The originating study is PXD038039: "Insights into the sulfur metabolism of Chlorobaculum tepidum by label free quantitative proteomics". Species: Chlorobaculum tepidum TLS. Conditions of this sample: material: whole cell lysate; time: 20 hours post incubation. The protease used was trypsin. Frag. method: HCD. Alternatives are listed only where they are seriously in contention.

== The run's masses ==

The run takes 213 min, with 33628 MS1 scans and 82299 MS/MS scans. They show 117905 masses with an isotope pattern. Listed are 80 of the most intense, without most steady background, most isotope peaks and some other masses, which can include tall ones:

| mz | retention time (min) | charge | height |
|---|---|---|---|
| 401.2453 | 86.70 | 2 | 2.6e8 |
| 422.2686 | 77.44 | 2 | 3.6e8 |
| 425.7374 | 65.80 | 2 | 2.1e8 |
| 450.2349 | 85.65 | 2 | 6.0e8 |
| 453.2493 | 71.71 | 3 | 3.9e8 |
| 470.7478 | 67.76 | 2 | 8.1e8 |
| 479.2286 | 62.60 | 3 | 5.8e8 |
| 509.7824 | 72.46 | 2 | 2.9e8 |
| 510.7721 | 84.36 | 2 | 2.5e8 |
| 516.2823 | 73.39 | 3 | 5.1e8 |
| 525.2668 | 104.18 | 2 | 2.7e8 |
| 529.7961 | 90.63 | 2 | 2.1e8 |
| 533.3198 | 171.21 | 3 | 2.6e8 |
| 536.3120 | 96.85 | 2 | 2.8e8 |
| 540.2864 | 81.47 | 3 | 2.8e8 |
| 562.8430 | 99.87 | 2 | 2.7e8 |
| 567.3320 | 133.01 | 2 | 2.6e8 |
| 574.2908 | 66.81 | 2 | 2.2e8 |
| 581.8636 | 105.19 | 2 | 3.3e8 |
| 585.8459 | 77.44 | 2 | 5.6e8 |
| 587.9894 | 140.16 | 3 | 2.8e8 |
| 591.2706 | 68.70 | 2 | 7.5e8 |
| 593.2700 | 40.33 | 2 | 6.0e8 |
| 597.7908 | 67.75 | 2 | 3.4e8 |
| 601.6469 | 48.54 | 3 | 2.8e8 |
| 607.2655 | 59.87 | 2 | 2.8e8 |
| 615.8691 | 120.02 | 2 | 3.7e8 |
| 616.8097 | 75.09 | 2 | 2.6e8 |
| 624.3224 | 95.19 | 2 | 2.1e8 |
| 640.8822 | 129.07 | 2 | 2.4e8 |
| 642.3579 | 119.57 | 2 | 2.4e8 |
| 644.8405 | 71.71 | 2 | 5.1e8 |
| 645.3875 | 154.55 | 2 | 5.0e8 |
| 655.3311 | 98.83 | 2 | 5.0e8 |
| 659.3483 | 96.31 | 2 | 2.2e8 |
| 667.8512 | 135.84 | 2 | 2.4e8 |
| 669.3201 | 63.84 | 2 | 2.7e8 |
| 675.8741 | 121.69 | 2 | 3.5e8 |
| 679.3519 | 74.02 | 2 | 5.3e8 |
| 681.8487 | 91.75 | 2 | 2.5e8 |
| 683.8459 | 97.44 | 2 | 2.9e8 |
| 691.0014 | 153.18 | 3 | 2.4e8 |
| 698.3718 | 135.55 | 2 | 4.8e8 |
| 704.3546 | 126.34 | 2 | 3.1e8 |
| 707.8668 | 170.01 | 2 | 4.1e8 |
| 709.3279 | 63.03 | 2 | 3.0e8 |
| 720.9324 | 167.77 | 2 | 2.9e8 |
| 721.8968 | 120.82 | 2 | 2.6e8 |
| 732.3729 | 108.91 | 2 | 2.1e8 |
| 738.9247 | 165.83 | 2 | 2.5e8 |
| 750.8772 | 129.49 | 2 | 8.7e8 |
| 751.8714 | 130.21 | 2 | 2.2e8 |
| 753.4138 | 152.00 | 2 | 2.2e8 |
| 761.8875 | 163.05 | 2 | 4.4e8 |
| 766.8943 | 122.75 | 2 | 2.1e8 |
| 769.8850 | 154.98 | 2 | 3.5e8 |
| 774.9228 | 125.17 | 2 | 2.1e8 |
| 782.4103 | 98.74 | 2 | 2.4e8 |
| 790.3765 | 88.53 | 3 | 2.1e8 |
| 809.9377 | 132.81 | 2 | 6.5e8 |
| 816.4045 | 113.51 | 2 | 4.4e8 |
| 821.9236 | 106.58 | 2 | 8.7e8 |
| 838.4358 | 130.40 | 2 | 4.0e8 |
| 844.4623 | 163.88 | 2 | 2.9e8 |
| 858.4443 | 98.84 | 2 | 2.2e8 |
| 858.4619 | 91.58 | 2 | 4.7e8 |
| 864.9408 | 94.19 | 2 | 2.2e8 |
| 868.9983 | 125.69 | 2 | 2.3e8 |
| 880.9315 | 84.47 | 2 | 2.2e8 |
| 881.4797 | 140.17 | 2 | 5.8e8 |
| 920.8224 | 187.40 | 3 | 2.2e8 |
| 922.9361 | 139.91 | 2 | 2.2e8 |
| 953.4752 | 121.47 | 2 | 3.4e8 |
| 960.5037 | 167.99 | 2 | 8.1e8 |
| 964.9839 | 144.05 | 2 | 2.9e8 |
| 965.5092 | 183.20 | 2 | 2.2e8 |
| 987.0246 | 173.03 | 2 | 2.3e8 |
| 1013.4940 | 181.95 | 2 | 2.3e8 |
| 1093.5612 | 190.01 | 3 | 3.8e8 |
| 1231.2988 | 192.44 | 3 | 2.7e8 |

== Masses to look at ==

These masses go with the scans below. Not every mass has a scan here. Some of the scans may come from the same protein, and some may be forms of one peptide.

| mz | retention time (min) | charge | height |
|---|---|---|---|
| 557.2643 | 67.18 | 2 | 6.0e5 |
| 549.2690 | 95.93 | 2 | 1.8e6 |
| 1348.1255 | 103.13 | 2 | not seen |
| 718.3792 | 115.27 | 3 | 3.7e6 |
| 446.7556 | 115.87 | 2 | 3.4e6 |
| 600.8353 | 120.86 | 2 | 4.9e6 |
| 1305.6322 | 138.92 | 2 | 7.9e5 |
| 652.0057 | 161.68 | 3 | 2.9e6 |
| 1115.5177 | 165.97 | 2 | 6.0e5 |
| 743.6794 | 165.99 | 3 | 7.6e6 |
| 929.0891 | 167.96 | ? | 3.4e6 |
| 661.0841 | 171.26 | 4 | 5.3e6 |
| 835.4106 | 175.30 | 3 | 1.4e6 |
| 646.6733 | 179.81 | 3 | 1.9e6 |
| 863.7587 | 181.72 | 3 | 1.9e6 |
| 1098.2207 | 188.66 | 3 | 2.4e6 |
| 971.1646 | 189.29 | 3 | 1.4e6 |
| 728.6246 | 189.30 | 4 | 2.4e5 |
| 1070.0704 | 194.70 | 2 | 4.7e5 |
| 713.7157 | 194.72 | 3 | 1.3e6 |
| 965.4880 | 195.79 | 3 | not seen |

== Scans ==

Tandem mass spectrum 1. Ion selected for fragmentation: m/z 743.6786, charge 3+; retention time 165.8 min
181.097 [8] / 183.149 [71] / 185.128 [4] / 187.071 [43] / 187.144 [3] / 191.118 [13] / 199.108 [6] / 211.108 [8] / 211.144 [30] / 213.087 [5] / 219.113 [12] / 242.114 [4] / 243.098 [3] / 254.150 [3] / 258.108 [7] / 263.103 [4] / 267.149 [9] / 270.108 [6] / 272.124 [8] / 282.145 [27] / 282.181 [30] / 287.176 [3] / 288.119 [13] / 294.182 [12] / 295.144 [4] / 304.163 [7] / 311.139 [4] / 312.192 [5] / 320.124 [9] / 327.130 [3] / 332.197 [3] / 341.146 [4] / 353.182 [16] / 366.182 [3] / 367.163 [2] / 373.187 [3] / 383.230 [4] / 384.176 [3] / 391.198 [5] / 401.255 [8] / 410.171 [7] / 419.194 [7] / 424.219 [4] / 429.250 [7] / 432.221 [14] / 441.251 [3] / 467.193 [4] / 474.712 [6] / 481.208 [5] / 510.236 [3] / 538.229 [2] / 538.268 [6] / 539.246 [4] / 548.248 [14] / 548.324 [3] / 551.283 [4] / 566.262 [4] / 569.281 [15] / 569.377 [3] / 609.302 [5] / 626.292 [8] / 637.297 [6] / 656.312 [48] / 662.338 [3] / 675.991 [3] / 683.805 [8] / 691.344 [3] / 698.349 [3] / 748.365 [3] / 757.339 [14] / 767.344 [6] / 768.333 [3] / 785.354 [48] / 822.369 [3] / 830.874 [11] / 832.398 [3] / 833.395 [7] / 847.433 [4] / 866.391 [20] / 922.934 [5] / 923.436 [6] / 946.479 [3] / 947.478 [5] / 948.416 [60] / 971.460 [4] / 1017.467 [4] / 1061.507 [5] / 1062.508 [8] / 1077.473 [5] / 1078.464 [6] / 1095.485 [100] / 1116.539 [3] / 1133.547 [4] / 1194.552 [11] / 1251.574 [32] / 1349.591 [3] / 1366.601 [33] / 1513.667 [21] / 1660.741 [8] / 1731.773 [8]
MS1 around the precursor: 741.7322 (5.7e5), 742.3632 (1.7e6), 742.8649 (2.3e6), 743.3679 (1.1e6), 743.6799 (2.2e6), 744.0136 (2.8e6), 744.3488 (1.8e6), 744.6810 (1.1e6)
Matched peaks:
304.163  y2 +ER
432.221  y3 +Q
569.281  y4 +H
656.312  y5 +S
785.354  y6 +E
948.416  y7 +Y
474.712  y7²⁺
1095.485  y8 +F
548.248  y8²⁺
1194.552  y9 +V
1251.574  y10 +G
626.292  y10²⁺
1366.601  y11 +D
683.805  y11²⁺
1513.667  y12 +F
757.339  y12²⁺
830.874  y13²⁺ +F
1731.773  y14 +A
866.391  y14²⁺
922.934  y15²⁺ +I
971.460  y16²⁺ +P
187.071  b2 +GE
288.119  b3 +T
1660.741  b15
767.344  y6-H2O
768.333  y6-NH3
384.176  y6-H2O²⁺
1077.473  y8-H2O
1078.464  y8-NH3
539.246  y8-H2O²⁺
270.108  b3-H2O
367.163  b4-H2O
551.283  b6-H2O
698.349  b7-H2O
1017.467  b10-H2O
1116.539  b11-H2O
181.097  internal TP-H2O
183.149  internal PI-CO
185.128  internal IA
191.118  internal AF-CO
199.108  internal TP
211.144  internal PI
219.113  internal AF
258.108  internal QE
263.103  internal FD
267.149  internal FF-CO
272.124  internal DGV
282.181  internal PIA
294.182  internal TPI-H2O
295.144  internal FF
311.139  internal FY
312.192  internal TPI
320.124  internal FDG
332.197  internal IAF
366.182  internal AFF
383.230  internal TPIA
410.171  internal FFD
419.194  internal FDGV
429.250  internal PIAF
467.193  internal FFDG
481.208  internal AFFD
691.344  internal PIAFFD
923.436  y15²⁺ isotope
Potential peptides:
- GETPIAFFDGVFYESHQER | 0.99
From: Uncharacterized protein (CT1940, Q8KB51)

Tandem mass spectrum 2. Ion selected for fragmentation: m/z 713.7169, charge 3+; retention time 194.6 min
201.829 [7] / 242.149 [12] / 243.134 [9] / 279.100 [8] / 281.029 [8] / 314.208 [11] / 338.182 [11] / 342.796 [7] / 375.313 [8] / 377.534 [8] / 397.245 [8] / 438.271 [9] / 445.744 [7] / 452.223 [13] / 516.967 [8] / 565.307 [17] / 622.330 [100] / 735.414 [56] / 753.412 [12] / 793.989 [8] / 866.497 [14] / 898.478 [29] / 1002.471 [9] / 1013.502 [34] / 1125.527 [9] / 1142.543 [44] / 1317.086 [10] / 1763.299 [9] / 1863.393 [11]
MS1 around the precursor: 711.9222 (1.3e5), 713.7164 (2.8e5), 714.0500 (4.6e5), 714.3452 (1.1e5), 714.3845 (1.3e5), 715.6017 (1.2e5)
Matched peaks:
338.182  y2 +YR
452.223  y3 +N
565.307  y4 +I
622.330  y5 +G
735.414  y6 +L
898.478  y7 +Y
1013.502  y8 +D
1142.543  y9 +E
242.149  b2 +LQ
1125.527  y9-NH3
438.271  b4-H2O
753.412  b7-H2O
866.497  b8-H2O
243.134  internal IE
314.208  internal TLV
Potential peptides:
- LQTLVESIIEDYLGINYR | 0.99
From: Uncharacterized protein (CT1940, Q8KB51)

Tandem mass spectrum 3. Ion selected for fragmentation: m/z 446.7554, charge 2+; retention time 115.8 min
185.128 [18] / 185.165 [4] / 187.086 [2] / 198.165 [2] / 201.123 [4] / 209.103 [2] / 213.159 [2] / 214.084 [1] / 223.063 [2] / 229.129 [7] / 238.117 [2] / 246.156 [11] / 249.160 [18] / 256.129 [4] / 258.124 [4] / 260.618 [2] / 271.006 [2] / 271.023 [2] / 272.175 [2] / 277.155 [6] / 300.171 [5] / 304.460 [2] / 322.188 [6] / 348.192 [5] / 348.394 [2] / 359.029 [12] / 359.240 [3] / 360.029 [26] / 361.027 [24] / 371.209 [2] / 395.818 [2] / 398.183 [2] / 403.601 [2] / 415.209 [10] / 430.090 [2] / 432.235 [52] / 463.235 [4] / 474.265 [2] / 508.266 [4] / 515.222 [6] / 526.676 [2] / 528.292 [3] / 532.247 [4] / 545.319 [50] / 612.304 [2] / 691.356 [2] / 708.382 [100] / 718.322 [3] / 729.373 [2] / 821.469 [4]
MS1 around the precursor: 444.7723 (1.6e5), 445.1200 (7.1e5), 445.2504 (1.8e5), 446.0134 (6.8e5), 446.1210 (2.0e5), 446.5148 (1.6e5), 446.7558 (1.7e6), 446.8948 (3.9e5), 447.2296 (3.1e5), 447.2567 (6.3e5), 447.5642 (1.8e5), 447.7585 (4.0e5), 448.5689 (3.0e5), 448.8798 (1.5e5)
Matched peaks:
246.156  y2 +AR
432.235  y3 +W
545.319  y4 +L
708.382  y5 +Y
821.469  y6 +L
185.128  b2 +AL
348.192  b3 +Y
229.129  y2-NH3
415.209  y3-NH3
528.292  y4-NH3
691.356  y5-NH3
249.160  internal LY-CO
258.124  internal WA
272.175  internal LW-CO
277.155  internal LY
300.171  internal LW
371.209  internal LWA
463.235  internal YLW
Potential peptides:
- ALYLWAR | 0.99
From: Uncharacterized protein (CT1940, Q8KB51)
Likely interfering peptide: LAHWLWQNDR (3+, m/z 446.89): b3 322.188, b4 508.266, y4 532.247, y5 718.322

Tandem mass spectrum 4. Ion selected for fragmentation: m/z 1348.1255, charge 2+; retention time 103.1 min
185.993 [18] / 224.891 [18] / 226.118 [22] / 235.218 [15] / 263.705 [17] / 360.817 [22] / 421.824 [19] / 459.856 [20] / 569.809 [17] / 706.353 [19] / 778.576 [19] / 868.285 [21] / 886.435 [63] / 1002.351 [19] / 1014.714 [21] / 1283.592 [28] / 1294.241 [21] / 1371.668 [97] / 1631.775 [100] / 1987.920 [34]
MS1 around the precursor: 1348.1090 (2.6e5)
Matched peaks:
886.435  y10
1371.668  y14
1631.775  y16 +PY
1987.920  y19 +PQM
226.118  internal QP
Potential peptides:
- ASAGYEQPQMPYPPYQPSGTGGASPR via the M+1 peak | 0.60
- other | 0.40
From: Uncharacterized protein (CT1940, Q8KB51), if the peptide is right

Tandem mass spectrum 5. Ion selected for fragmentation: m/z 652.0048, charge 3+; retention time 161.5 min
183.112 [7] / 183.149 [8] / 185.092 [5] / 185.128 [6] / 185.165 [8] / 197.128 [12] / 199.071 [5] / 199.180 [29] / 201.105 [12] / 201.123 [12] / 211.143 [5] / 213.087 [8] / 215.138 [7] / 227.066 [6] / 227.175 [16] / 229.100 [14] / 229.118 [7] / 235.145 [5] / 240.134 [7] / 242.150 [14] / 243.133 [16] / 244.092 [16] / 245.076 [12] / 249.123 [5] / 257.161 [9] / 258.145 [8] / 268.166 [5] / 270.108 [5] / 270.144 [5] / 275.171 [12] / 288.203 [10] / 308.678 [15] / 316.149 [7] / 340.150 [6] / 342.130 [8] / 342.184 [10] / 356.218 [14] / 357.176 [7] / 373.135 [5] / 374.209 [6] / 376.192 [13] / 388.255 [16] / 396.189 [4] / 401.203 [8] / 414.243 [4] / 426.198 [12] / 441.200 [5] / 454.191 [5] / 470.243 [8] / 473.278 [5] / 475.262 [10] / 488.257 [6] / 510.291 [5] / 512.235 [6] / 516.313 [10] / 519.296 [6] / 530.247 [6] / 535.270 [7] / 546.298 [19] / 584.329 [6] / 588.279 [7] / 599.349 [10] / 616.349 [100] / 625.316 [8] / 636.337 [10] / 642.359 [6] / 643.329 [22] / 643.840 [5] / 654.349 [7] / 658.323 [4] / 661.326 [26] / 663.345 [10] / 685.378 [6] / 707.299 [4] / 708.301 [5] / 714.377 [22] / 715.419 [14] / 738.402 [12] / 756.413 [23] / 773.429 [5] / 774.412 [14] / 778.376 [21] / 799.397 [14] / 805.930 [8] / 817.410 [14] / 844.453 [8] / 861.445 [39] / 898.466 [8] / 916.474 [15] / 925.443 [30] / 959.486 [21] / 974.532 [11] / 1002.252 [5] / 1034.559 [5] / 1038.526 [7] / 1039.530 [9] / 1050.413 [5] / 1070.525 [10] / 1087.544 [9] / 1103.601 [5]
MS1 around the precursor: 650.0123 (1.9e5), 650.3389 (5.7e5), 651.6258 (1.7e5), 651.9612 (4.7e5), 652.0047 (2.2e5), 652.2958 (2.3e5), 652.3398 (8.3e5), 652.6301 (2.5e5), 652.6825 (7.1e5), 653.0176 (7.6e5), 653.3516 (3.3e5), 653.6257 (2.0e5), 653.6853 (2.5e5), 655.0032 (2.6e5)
Matched peaks:
288.203  y2 +IR
516.313  y4 +VE
663.345  y5 +M(ox)
778.376  y6 +D
925.443  y7 +F
1038.526  y8 +I
654.349  b6
817.410  b7 +Y
916.474  b8 +V
599.349  y5-CH4SO
714.377  y6-CH4SO
861.445  y7-CH4SO
974.532  y8-CH4SO
426.198  b4-H2O
636.337  b6-H2O
799.397  b7-H2O
898.466  b8-H2O
1039.530  y8 isotope
Potential peptides:
- EGKEPIYVIFDM(ox)VEIR | 0.98
From: Uncharacterized protein (CT1940, Q8KB51)
Likely interfering peptide: ILELDTALQDEVPMLQK (3+, m/z 652.68): b2 227.175, y2 275.171, b3 356.218, y3 388.255, y4 519.296, b5 584.329, y5 616.349, b6 685.378, y6 715.419, b7 756.413, y7 844.453, y8 959.486, y9 1087.544

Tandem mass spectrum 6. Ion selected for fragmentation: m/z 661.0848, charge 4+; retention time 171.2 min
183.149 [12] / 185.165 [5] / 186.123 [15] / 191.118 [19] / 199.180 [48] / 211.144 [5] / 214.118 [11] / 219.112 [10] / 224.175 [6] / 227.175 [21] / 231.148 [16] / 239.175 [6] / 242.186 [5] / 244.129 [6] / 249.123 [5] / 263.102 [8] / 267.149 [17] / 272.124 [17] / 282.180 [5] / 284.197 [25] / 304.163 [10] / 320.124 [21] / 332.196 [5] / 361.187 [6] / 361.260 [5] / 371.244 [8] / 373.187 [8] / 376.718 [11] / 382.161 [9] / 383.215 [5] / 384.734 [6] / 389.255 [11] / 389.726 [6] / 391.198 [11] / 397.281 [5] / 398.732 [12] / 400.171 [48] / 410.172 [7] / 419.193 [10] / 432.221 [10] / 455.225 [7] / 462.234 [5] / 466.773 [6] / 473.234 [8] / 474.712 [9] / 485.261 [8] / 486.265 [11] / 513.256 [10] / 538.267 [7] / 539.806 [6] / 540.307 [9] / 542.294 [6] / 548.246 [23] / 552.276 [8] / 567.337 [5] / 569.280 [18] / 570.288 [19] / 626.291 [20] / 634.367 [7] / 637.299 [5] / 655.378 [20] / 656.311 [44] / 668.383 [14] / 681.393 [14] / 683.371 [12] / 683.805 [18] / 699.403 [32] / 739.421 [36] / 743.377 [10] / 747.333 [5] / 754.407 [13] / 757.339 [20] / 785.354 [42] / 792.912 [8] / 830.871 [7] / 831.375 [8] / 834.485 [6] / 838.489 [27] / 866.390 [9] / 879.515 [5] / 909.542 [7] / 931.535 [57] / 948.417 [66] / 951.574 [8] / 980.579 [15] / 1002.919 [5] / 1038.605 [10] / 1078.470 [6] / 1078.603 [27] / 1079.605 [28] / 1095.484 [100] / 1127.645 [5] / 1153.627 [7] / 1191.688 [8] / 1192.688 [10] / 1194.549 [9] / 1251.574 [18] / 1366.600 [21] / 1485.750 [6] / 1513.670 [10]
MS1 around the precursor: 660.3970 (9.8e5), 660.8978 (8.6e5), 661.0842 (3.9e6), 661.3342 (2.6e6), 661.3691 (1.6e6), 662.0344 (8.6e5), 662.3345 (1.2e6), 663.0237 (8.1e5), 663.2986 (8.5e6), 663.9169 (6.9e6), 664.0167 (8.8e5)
Matched peaks:
304.163  y2 +ER
432.221  y3 +Q
569.280  y4 +H
656.311  y5 +S
785.354  y6 +E
948.417  y7 +Y
474.712  y7²⁺
1095.484  y8 +F
548.246  y8²⁺
1194.549  y9 +V
1251.574  y10 +G
626.291  y10²⁺
1366.600  y11 +D
683.805  y11²⁺
1513.670  y12 +F
757.339  y12²⁺
830.871  y13²⁺ +F
866.390  y14²⁺ +A
227.175  b2 +LI
284.197  b3 +G
699.403  b7
398.732  b8²⁺ +P
909.542  b9 +I
980.579  b10 +A
1127.645  b11 +F
681.393  b7-H2O
389.726  b8-H2O²⁺
199.180  a2
183.149  internal PI-CO
186.123  internal GK
191.118  internal AF-CO
211.144  internal PI
219.112  internal AF
263.102  internal FD
272.124  internal DGV
282.180  internal PIA
320.124  internal FDG
332.196  internal IAF
410.172  internal FFD
419.193  internal FDGV
570.288  y4 isotope
831.375  y13²⁺ isotope
Potential peptides:
- LIGKGETPIAFFDGVFYESHQER via the M+1 peak | 0.99
From: Uncharacterized protein (CT1940, Q8KB51)

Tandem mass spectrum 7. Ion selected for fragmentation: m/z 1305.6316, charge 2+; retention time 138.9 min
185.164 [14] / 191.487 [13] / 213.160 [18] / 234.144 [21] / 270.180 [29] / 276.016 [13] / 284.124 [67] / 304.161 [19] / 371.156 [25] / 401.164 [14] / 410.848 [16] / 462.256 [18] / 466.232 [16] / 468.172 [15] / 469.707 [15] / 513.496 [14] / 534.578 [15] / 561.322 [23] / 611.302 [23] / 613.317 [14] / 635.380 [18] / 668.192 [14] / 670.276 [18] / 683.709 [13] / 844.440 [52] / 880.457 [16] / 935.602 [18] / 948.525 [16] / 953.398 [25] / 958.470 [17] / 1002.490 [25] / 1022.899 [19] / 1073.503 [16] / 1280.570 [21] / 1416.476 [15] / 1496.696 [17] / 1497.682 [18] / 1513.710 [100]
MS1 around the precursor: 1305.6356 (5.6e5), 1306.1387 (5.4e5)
Matched peaks:
234.144  y2 +SK
462.256  y4 +LD
561.322  y5 +V
844.440  y8 +PAD
958.470  y9 +N
1073.503  y10 +D
1513.710  y15
213.160  b2 +VI
270.180  b3 +G
613.317  b6 +IDD
1496.696  y15-NH3
185.164  a2
284.124  internal DPA
371.156  internal PADS
401.164  internal GIDD
611.302  internal PADVLD
Potential peptides:
- VIGIDDPADSIPAASNDNPADVLDSK via the M+1 peak | 0.90
From: RNA polymerase sigma factor (CT0278, Q8KFP4)

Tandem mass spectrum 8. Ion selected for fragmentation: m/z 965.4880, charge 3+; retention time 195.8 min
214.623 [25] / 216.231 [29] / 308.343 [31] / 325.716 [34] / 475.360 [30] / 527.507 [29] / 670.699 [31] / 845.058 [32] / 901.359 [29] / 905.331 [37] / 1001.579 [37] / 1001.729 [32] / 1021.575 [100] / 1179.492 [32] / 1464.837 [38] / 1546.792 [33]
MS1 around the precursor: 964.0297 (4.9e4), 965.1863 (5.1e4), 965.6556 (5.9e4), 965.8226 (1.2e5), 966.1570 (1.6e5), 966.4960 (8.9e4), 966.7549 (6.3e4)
Matched peaks:
1021.575  y9
1464.837  y13
905.331  b8
Potential peptides:
- (pyro)-QDGYSNQEIADILQTTIPAVESLIHR | 0.60
- other | 0.40
From: RNA polymerase sigma factor (CT0278, Q8KFP4), if the peptide is right

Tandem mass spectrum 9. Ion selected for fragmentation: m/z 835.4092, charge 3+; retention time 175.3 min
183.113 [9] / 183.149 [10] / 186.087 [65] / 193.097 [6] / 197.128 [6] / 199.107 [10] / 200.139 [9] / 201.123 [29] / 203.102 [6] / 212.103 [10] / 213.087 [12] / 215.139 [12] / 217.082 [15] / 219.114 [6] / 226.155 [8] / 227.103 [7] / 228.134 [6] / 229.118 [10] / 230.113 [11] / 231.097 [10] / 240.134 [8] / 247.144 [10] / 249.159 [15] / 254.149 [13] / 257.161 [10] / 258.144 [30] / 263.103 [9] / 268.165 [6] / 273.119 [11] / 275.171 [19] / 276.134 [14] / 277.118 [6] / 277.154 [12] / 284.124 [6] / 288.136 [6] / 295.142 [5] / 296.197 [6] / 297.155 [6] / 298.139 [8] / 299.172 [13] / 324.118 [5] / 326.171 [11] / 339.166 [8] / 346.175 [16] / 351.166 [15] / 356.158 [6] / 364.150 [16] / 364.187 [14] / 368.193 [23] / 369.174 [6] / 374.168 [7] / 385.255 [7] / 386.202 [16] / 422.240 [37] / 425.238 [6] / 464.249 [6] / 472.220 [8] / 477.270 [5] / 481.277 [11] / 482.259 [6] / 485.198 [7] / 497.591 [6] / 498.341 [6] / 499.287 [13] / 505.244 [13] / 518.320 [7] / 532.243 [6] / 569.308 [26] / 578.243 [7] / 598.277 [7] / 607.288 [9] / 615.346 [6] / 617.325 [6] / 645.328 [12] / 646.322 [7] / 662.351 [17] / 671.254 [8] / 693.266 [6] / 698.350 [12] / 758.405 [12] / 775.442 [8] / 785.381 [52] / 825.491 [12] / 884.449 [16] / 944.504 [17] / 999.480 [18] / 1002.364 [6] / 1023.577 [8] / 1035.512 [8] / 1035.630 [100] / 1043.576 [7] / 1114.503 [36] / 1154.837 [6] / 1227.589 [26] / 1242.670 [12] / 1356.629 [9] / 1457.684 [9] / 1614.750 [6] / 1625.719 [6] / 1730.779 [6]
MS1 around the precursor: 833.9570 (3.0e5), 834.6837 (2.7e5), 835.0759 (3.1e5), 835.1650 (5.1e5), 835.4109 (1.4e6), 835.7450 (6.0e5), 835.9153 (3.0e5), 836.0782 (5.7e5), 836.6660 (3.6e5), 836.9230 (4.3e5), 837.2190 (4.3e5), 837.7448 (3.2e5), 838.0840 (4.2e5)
Matched peaks:
275.171  y2 +QK
422.240  y3 +F
569.308  y4 +F
698.350  y5 +E
785.381  y6 +S
884.449  y7 +V
999.480  y8 +D
1114.503  y9 +D
1227.589  y10 +L
1356.629  y11 +E
1457.684  y12 +T
186.087  b2 +AN
299.172  b3 +I
386.202  b4 +S
499.287  b5 +L
662.351  b6 +Y
257.161  y2-H2O
258.144  y2-NH3
1625.719  y14-NH3
368.193  b4-H2O
369.174  b4-NH3
481.277  b5-H2O
482.259  b5-NH3
645.328  b6-NH3
758.405  b7-NH3
273.119  internal SGQ
346.175  internal SLY-H2O
364.150  internal SEF
364.187  internal SLY
374.168  internal SGQT
477.270  internal ISLY
Potential peptides:
- ANISLYISGQTELDDVSEFFQK | 0.99
From: Uncharacterized protein (CT1940, Q8KB51)
Likely interfering peptide: KPDIVVLEEIKAQVSEIPETIR (3+, m/z 836.14): b2 226.155, y5 615.346, y8 944.504, b9 1023.577, y9 1043.576, y11 1242.670

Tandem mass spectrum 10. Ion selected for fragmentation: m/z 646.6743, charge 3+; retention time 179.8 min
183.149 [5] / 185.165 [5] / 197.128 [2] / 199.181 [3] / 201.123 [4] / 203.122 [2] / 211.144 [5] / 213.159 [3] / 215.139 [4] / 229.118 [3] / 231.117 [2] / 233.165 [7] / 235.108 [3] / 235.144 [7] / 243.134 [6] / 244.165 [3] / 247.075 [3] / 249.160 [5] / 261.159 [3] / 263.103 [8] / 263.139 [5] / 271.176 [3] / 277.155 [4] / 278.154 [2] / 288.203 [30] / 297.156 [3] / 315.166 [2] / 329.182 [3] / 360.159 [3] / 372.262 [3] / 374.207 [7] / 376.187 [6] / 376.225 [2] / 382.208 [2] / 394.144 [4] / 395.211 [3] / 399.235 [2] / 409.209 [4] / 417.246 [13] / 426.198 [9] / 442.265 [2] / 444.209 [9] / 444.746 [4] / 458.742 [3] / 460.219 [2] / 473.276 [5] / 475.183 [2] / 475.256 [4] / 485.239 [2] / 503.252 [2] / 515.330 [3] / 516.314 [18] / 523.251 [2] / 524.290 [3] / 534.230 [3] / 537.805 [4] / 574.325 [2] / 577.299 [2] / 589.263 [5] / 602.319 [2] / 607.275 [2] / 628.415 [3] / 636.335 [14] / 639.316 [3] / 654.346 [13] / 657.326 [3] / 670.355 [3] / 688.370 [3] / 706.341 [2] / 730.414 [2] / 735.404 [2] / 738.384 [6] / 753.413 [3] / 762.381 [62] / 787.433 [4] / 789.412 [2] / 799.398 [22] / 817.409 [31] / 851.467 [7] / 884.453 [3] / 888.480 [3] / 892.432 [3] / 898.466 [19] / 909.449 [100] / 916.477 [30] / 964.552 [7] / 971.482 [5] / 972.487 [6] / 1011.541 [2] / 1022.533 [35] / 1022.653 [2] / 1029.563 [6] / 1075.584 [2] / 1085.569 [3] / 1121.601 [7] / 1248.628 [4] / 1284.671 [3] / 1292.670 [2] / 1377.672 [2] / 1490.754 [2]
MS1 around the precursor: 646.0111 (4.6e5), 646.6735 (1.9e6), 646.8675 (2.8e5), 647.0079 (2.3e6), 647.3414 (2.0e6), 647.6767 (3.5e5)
Compared with scan 5, this peptide measures about 15.99 Da lighter. The peaks in common include that scan's b6, b7, b8, y2 and y4. Moved by the same mass: scan 5's y6 to 762.381, y7 to 909.449, y8 to 1022.533.
Matched peaks:
288.203  y2 +IR
417.246  y3 +E
516.314  y4 +V
762.381  y6 +DM
909.449  y7 +F
1022.533  y8 +I
1121.601  y9 +V
1284.671  y10 +Y
315.166  b3 +EGK
444.209  b4 +E
654.346  b6 +PI
817.409  b7 +Y
409.209  b7²⁺
916.477  b8 +V
458.742  b8²⁺
1029.563  b9 +I
271.176  y2-NH3
399.235  y3-H2O
503.252  y8-NH3²⁺
297.156  b3-H2O
426.198  b4-H2O
523.251  b5-H2O
636.335  b6-H2O
799.398  b7-H2O
898.466  b8-H2O
789.412  a7
888.480  a8
183.149  internal PI-CO
185.165  internal VI-CO
201.123  internal VE-CO
203.122  internal MV-CO
211.144  internal PI
213.159  internal VI
215.139  internal EI-CO
229.118  internal VE
231.117  internal MV
233.165  internal IF-CO
235.108  internal FD-CO
235.144  internal YV-CO
243.134  internal EI
247.075  internal DM
249.160  internal IY-CO
261.159  internal IF
263.103  internal FD
263.139  internal YV
277.155  internal IY
360.159  internal MVE
374.207  internal PIY
376.187  internal IFD
376.225  internal IYV
394.144  internal FDM
473.276  internal PIYV
475.183  internal DMVE
475.256  internal VIFD
Potential peptides:
- EGKEPIYVIFDMVEIR | 0.99
From: Uncharacterized protein (CT1940, Q8KB51)

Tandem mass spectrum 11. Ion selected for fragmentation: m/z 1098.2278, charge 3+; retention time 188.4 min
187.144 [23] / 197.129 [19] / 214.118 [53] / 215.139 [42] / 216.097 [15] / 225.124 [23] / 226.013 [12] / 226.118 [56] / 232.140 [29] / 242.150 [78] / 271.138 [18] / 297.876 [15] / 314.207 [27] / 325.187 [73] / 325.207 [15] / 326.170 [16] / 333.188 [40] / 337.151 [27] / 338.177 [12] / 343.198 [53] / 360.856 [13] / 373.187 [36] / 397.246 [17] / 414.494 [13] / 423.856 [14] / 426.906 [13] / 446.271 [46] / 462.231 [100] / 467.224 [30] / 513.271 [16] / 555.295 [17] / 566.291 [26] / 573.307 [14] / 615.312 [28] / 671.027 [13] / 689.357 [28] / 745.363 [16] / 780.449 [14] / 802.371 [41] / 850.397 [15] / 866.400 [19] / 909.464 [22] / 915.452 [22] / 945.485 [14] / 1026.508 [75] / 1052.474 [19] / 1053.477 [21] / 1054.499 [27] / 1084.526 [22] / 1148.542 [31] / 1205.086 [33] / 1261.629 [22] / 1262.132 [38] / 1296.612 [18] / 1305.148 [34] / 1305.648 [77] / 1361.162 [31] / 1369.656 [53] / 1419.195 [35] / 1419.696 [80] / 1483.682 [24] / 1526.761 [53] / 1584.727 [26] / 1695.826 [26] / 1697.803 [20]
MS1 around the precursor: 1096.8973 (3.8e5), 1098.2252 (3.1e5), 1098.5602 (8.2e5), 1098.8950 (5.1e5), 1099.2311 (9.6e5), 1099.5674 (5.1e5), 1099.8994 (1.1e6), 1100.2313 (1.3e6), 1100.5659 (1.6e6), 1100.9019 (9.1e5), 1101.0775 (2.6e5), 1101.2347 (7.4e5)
Matched peaks:
462.231  y4
802.371  y7 +PQD
915.452  y8 +I
1026.508  y17²⁺
1148.542  y19²⁺ +ED
1205.086  y20²⁺ +I
1261.629  y21²⁺ +I
1305.148  y22²⁺ +S
1369.656  y23²⁺ +E
1419.195  y24²⁺ +V
242.150  b2 +LQ
343.198  b3 +T
1361.162  y23-NH3²⁺
225.124  b2-NH3
325.187  b3-H2O
326.170  b3-NH3
314.207  internal TLV
1262.132  y21²⁺ isotope
1305.648  y22²⁺ isotope
1419.696  y24²⁺ isotope
Potential peptides:
- LQTLVESIIEDYLGINYRQEIPQDTADR | 0.90
From: Uncharacterized protein (CT1940, Q8KB51)

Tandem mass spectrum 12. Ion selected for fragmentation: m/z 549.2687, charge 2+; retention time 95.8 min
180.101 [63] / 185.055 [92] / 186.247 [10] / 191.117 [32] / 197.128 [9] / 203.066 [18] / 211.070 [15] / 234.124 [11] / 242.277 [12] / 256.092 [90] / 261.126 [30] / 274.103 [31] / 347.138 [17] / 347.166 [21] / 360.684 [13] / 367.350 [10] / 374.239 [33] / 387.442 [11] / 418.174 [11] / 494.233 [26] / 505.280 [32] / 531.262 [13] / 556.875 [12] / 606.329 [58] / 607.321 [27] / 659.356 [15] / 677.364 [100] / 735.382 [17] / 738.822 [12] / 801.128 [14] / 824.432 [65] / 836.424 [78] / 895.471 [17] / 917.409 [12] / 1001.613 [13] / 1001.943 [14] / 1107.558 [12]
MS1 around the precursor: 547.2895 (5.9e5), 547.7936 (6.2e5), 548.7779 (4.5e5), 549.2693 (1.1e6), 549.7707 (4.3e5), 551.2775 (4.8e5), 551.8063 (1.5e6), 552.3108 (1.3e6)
Matched peaks:
374.239  y3 +NLK
505.280  y4 +M
606.329  y5 +T
677.364  y6 +A
824.432  y7 +F
895.471  y8 +A
203.066  b2 +DS
274.103  b3 +A
659.356  y6-H2O
185.055  b2-H2O
256.092  b3-H2O
347.138  internal TMN
418.174  internal ATMN
Potential peptides:
- DSAFATMNLK | 0.99
From: Uncharacterized protein (CT1940, Q8KB51)
Likely interfering peptide: LM(ox)TQLFGDR (2+, m/z 548.78): b2 261.126, y3 347.166, y4 494.233, y5 607.321, y6 735.382, y7 836.424

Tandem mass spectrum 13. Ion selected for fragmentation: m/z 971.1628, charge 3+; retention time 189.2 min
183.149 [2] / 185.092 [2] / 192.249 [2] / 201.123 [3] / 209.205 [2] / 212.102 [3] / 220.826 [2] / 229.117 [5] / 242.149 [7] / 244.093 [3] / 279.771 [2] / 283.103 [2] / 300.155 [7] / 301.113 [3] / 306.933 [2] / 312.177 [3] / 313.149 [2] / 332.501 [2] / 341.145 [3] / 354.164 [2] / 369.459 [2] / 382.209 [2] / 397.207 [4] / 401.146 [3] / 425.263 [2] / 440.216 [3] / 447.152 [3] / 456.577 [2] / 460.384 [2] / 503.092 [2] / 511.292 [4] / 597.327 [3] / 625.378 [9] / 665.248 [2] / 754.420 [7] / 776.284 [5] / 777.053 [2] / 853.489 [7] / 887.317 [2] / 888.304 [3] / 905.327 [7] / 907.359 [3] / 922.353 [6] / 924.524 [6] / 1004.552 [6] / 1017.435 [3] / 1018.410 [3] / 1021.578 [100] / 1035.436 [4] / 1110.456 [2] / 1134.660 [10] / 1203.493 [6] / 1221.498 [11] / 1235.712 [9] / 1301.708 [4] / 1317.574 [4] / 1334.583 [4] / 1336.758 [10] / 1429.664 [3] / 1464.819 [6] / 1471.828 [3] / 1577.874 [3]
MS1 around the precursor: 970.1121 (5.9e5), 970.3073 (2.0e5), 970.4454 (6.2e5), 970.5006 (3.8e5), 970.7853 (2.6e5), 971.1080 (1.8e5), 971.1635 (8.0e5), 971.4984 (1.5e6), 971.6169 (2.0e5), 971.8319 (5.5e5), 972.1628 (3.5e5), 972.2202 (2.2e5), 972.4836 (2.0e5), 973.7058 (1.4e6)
Matched peaks:
312.177  y2 +HR
425.263  y3 +I
625.378  y5 +SL
754.420  y6 +E
853.489  y7 +V
924.524  y8 +A
1021.578  y9 +P
511.292  y9²⁺
1134.660  y10 +I
1235.712  y11 +T
1336.758  y12 +T
1464.819  y13 +Q
244.093  b2 +QD
301.113  b3 +G
665.248  b6 +YSN
922.353  b8 +QE
1035.436  b9 +I
1221.498  b11 +AD
1334.583  b12 +I
1004.552  y9-NH3
283.103  b3-H2O
447.152  b4-NH3
776.284  b7-NH3
905.327  b8-NH3
1017.435  b9-H2O
1018.410  b9-NH3
1203.493  b11-H2O
1429.664  b13-H2O
201.123  internal SL
229.117  internal DI
242.149  internal LQ
300.155  internal IAD
397.207  internal PAVE
597.327  internal PAVESL
Potential peptides:
- QDGYSNQEIADILQTTIPAVESLIHR | 0.99
From: RNA polymerase sigma factor (CT0278, Q8KFP4)

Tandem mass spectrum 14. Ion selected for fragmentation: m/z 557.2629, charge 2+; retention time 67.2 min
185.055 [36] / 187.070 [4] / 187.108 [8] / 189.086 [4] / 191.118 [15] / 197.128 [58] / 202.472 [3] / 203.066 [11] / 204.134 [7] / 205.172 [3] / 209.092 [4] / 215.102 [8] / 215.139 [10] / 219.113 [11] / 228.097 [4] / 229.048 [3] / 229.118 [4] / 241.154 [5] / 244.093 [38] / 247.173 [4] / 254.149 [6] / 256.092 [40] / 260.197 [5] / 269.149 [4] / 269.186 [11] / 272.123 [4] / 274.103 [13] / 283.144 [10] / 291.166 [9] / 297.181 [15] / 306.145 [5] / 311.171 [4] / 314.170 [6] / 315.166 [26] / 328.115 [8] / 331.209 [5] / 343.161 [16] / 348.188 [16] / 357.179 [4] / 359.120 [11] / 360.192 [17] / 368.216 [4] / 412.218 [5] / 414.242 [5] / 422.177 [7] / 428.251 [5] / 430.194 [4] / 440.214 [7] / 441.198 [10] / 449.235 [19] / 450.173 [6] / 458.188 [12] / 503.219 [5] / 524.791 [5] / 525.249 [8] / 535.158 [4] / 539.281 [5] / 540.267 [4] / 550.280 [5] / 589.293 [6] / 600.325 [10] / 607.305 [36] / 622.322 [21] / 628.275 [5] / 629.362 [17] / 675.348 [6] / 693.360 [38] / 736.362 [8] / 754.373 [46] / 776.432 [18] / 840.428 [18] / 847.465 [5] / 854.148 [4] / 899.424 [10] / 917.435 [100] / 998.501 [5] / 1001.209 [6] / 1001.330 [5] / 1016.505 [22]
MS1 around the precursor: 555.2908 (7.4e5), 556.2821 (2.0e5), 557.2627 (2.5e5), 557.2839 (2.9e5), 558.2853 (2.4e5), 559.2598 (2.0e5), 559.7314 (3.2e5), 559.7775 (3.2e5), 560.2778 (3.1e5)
Against scan 12, the neutral mass is about 15.99 Da heavier. Shared peaks include scan 12's b2 and b3. Moved by the same mass: that scan's y5 to 622.322, y6 to 693.360, y7 to 840.428.
Matched peaks:
260.197  y2 +LK
622.322  y5 +TM(ox)N
693.360  y6 +A
840.428  y7 +F
998.501  y9 +SA
203.066  b2 +DS
274.103  b3 +A
629.362  y6-CH4SO
675.348  y6-H2O
776.432  y7-CH4SO
847.465  y8-CH4SO
185.055  b2-H2O
256.092  b3-H2O
Potential peptides:
- DSAFATM(ox)NLK | 0.90
From: Uncharacterized protein (CT1940, Q8KB51)

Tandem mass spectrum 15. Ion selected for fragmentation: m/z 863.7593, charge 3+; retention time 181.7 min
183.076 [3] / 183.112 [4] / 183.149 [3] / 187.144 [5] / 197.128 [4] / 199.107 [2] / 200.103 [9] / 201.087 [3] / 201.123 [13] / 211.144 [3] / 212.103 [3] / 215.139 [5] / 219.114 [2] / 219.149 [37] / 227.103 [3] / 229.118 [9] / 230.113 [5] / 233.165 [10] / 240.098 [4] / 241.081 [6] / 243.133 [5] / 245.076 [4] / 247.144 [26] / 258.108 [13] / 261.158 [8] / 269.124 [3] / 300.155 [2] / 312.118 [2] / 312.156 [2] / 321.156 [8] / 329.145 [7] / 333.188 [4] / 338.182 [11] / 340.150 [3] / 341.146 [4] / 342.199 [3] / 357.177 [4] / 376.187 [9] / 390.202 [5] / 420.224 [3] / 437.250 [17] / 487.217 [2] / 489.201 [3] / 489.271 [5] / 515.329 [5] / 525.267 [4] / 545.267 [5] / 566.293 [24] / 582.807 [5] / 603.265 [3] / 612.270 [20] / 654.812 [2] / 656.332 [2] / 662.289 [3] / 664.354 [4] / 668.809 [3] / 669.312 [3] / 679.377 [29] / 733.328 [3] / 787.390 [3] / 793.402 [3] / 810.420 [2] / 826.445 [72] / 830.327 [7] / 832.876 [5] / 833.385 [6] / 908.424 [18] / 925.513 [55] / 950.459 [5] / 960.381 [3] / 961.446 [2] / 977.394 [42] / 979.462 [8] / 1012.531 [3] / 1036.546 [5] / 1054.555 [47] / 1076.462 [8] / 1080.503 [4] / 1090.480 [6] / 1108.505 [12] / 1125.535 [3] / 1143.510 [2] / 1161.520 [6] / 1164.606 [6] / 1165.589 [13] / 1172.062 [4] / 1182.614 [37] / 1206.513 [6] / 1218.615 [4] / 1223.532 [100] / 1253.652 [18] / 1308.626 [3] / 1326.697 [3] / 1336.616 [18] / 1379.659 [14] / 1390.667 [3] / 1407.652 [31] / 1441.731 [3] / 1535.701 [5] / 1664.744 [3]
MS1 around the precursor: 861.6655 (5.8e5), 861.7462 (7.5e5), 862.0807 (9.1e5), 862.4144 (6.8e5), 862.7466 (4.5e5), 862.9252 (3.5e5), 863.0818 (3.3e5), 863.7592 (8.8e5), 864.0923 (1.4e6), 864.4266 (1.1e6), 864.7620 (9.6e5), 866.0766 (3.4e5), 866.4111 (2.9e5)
Matched peaks:
338.182  y2 +YR
437.250  y3 +V
566.293  y4 +E
679.377  y5 +I
826.445  y6 +F
925.513  y7 +V
1054.555  y8 +E
1182.614  y9 +Q
1253.652  y10 +A
1172.062  y19²⁺
247.144  b2 +FV
664.354  b5 +FNR
793.402  b6 +E
908.424  b7 +D
979.462  b8 +A
1108.505  b9 +E
1223.532  b10 +D
612.270  b10²⁺
1336.616  b11 +L
668.809  b11²⁺
1407.652  b12 +A
1535.701  b13 +Q
1664.744  b14 +E
832.876  b14²⁺
321.156  y2-NH3
420.224  y3-NH3
1036.546  y8-H2O
1164.606  y9-H2O
1165.589  y9-NH3
582.807  y9-H2O²⁺
961.446  b8-H2O
1206.513  b10-NH3
603.265  b10-H2O²⁺
219.149  a2
1080.503  a9
1308.626  a11
1379.659  a12
183.076  internal AE-H2O
200.103  internal AQ
201.087  internal AE
201.123  internal DL-CO
215.139  internal IE-CO
229.118  internal DL
230.113  internal QE-CO
233.165  internal FI-CO
240.098  internal QE-H2O
243.133  internal IE
245.076  internal ED
258.108  internal QE
261.158  internal FI
300.155  internal DLA
329.145  internal AQE
342.199  internal IEV
357.177  internal QEV
376.187  internal EVF
390.202  internal FIE
489.271  internal EVFI
669.312  b11²⁺ isotope
833.385  b14²⁺ isotope
Potential peptides:
- FVFNREDAEDLAQEVFIEVYR | 0.99
From: RNA polymerase sigma factor (CT0278, Q8KFP4)

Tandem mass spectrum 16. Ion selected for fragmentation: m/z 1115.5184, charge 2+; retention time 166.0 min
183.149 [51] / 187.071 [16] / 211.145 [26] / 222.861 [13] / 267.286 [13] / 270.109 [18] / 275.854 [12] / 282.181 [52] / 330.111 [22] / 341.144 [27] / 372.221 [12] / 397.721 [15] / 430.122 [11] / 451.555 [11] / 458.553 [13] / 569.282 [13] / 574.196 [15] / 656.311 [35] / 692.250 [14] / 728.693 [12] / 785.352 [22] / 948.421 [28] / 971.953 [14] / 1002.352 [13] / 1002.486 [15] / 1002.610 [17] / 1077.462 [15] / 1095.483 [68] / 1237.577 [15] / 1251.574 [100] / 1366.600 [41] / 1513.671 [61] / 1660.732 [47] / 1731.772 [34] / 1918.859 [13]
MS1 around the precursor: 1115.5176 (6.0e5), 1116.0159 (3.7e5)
Matched peaks:
656.311  y5
785.352  y6 +E
948.421  y7 +Y
1095.483  y8 +F
1251.574  y10 +GV
1366.600  y11 +D
1513.671  y12 +F
1731.772  y14 +AF
187.071  b2 +GE
270.109  b3-H2O
183.149  internal PI-CO
211.145  internal PI
282.181  internal PIA
Potential peptides:
- GETPIAFFDGVFYESHQER via the M+1 peak | 0.99
From: Uncharacterized protein (CT1940, Q8KB51)

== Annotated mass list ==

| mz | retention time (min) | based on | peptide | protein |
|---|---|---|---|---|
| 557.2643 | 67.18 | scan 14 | DSAFATM(ox)NLK | Uncharacterized protein (Q8KB51) |
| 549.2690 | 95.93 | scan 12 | DSAFATMNLK | Uncharacterized protein (Q8KB51) |
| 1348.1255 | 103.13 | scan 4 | ASAGYEQPQMPYPPYQPSGTGGASPR via the M+1 peak (uncertain) | Uncharacterized protein (Q8KB51), if the peptide is right |
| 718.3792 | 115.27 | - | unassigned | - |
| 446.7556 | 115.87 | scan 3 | ALYLWAR | Uncharacterized protein (Q8KB51) |
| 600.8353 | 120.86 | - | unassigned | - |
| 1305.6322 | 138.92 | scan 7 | VIGIDDPADSIPAASNDNPADVLDSK via the M+1 peak | RNA polymerase sigma factor (Q8KFP4) |
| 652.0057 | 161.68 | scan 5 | EGKEPIYVIFDM(ox)VEIR | Uncharacterized protein (Q8KB51) |
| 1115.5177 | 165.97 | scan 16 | GETPIAFFDGVFYESHQER via the M+1 peak | Uncharacterized protein (Q8KB51) |
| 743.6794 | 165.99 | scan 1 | GETPIAFFDGVFYESHQER | Uncharacterized protein (Q8KB51) |
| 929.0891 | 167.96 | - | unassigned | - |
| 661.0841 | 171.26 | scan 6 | LIGKGETPIAFFDGVFYESHQER via the M+1 peak | Uncharacterized protein (Q8KB51) |
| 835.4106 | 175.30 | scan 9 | ANISLYISGQTELDDVSEFFQK | Uncharacterized protein (Q8KB51) |
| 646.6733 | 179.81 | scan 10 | EGKEPIYVIFDMVEIR | Uncharacterized protein (Q8KB51) |
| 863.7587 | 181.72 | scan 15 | FVFNREDAEDLAQEVFIEVYR | RNA polymerase sigma factor (Q8KFP4) |
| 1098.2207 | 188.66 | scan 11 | LQTLVESIIEDYLGINYRQEIPQDTADR | Uncharacterized protein (Q8KB51) |
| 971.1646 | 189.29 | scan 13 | QDGYSNQEIADILQTTIPAVESLIHR | RNA polymerase sigma factor (Q8KFP4) |
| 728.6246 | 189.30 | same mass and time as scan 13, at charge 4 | QDGYSNQEIADILQTTIPAVESLIHR | RNA polymerase sigma factor (Q8KFP4) |
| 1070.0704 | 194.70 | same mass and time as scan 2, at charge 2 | LQTLVESIIEDYLGINYR | Uncharacterized protein (Q8KB51) |
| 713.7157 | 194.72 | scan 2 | LQTLVESIIEDYLGINYR | Uncharacterized protein (Q8KB51) |
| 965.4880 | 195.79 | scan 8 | (pyro)-QDGYSNQEIADILQTTIPAVESLIHR (uncertain) | RNA polymerase sigma factor (Q8KFP4), if the peptide is right |

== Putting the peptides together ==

- Scans 1, 2, 3, 5, 6, 9, 10, 11, 12, 14 and 16: 8 peptides of Uncharacterized protein (CT1940, Q8KB51). These scans cover residues 2-23, 25-47, 63-69, 92-101, 105-120 and 128-155 of its 680 residues. Scan 4 may belong here too.
- Scans 7, 13 and 15: 3 peptides of RNA polymerase sigma factor (CT0278, Q8KFP4). These scans cover residues 23-43, 85-110 and 136-161 of its 178 residues. Scan 8 may belong here too.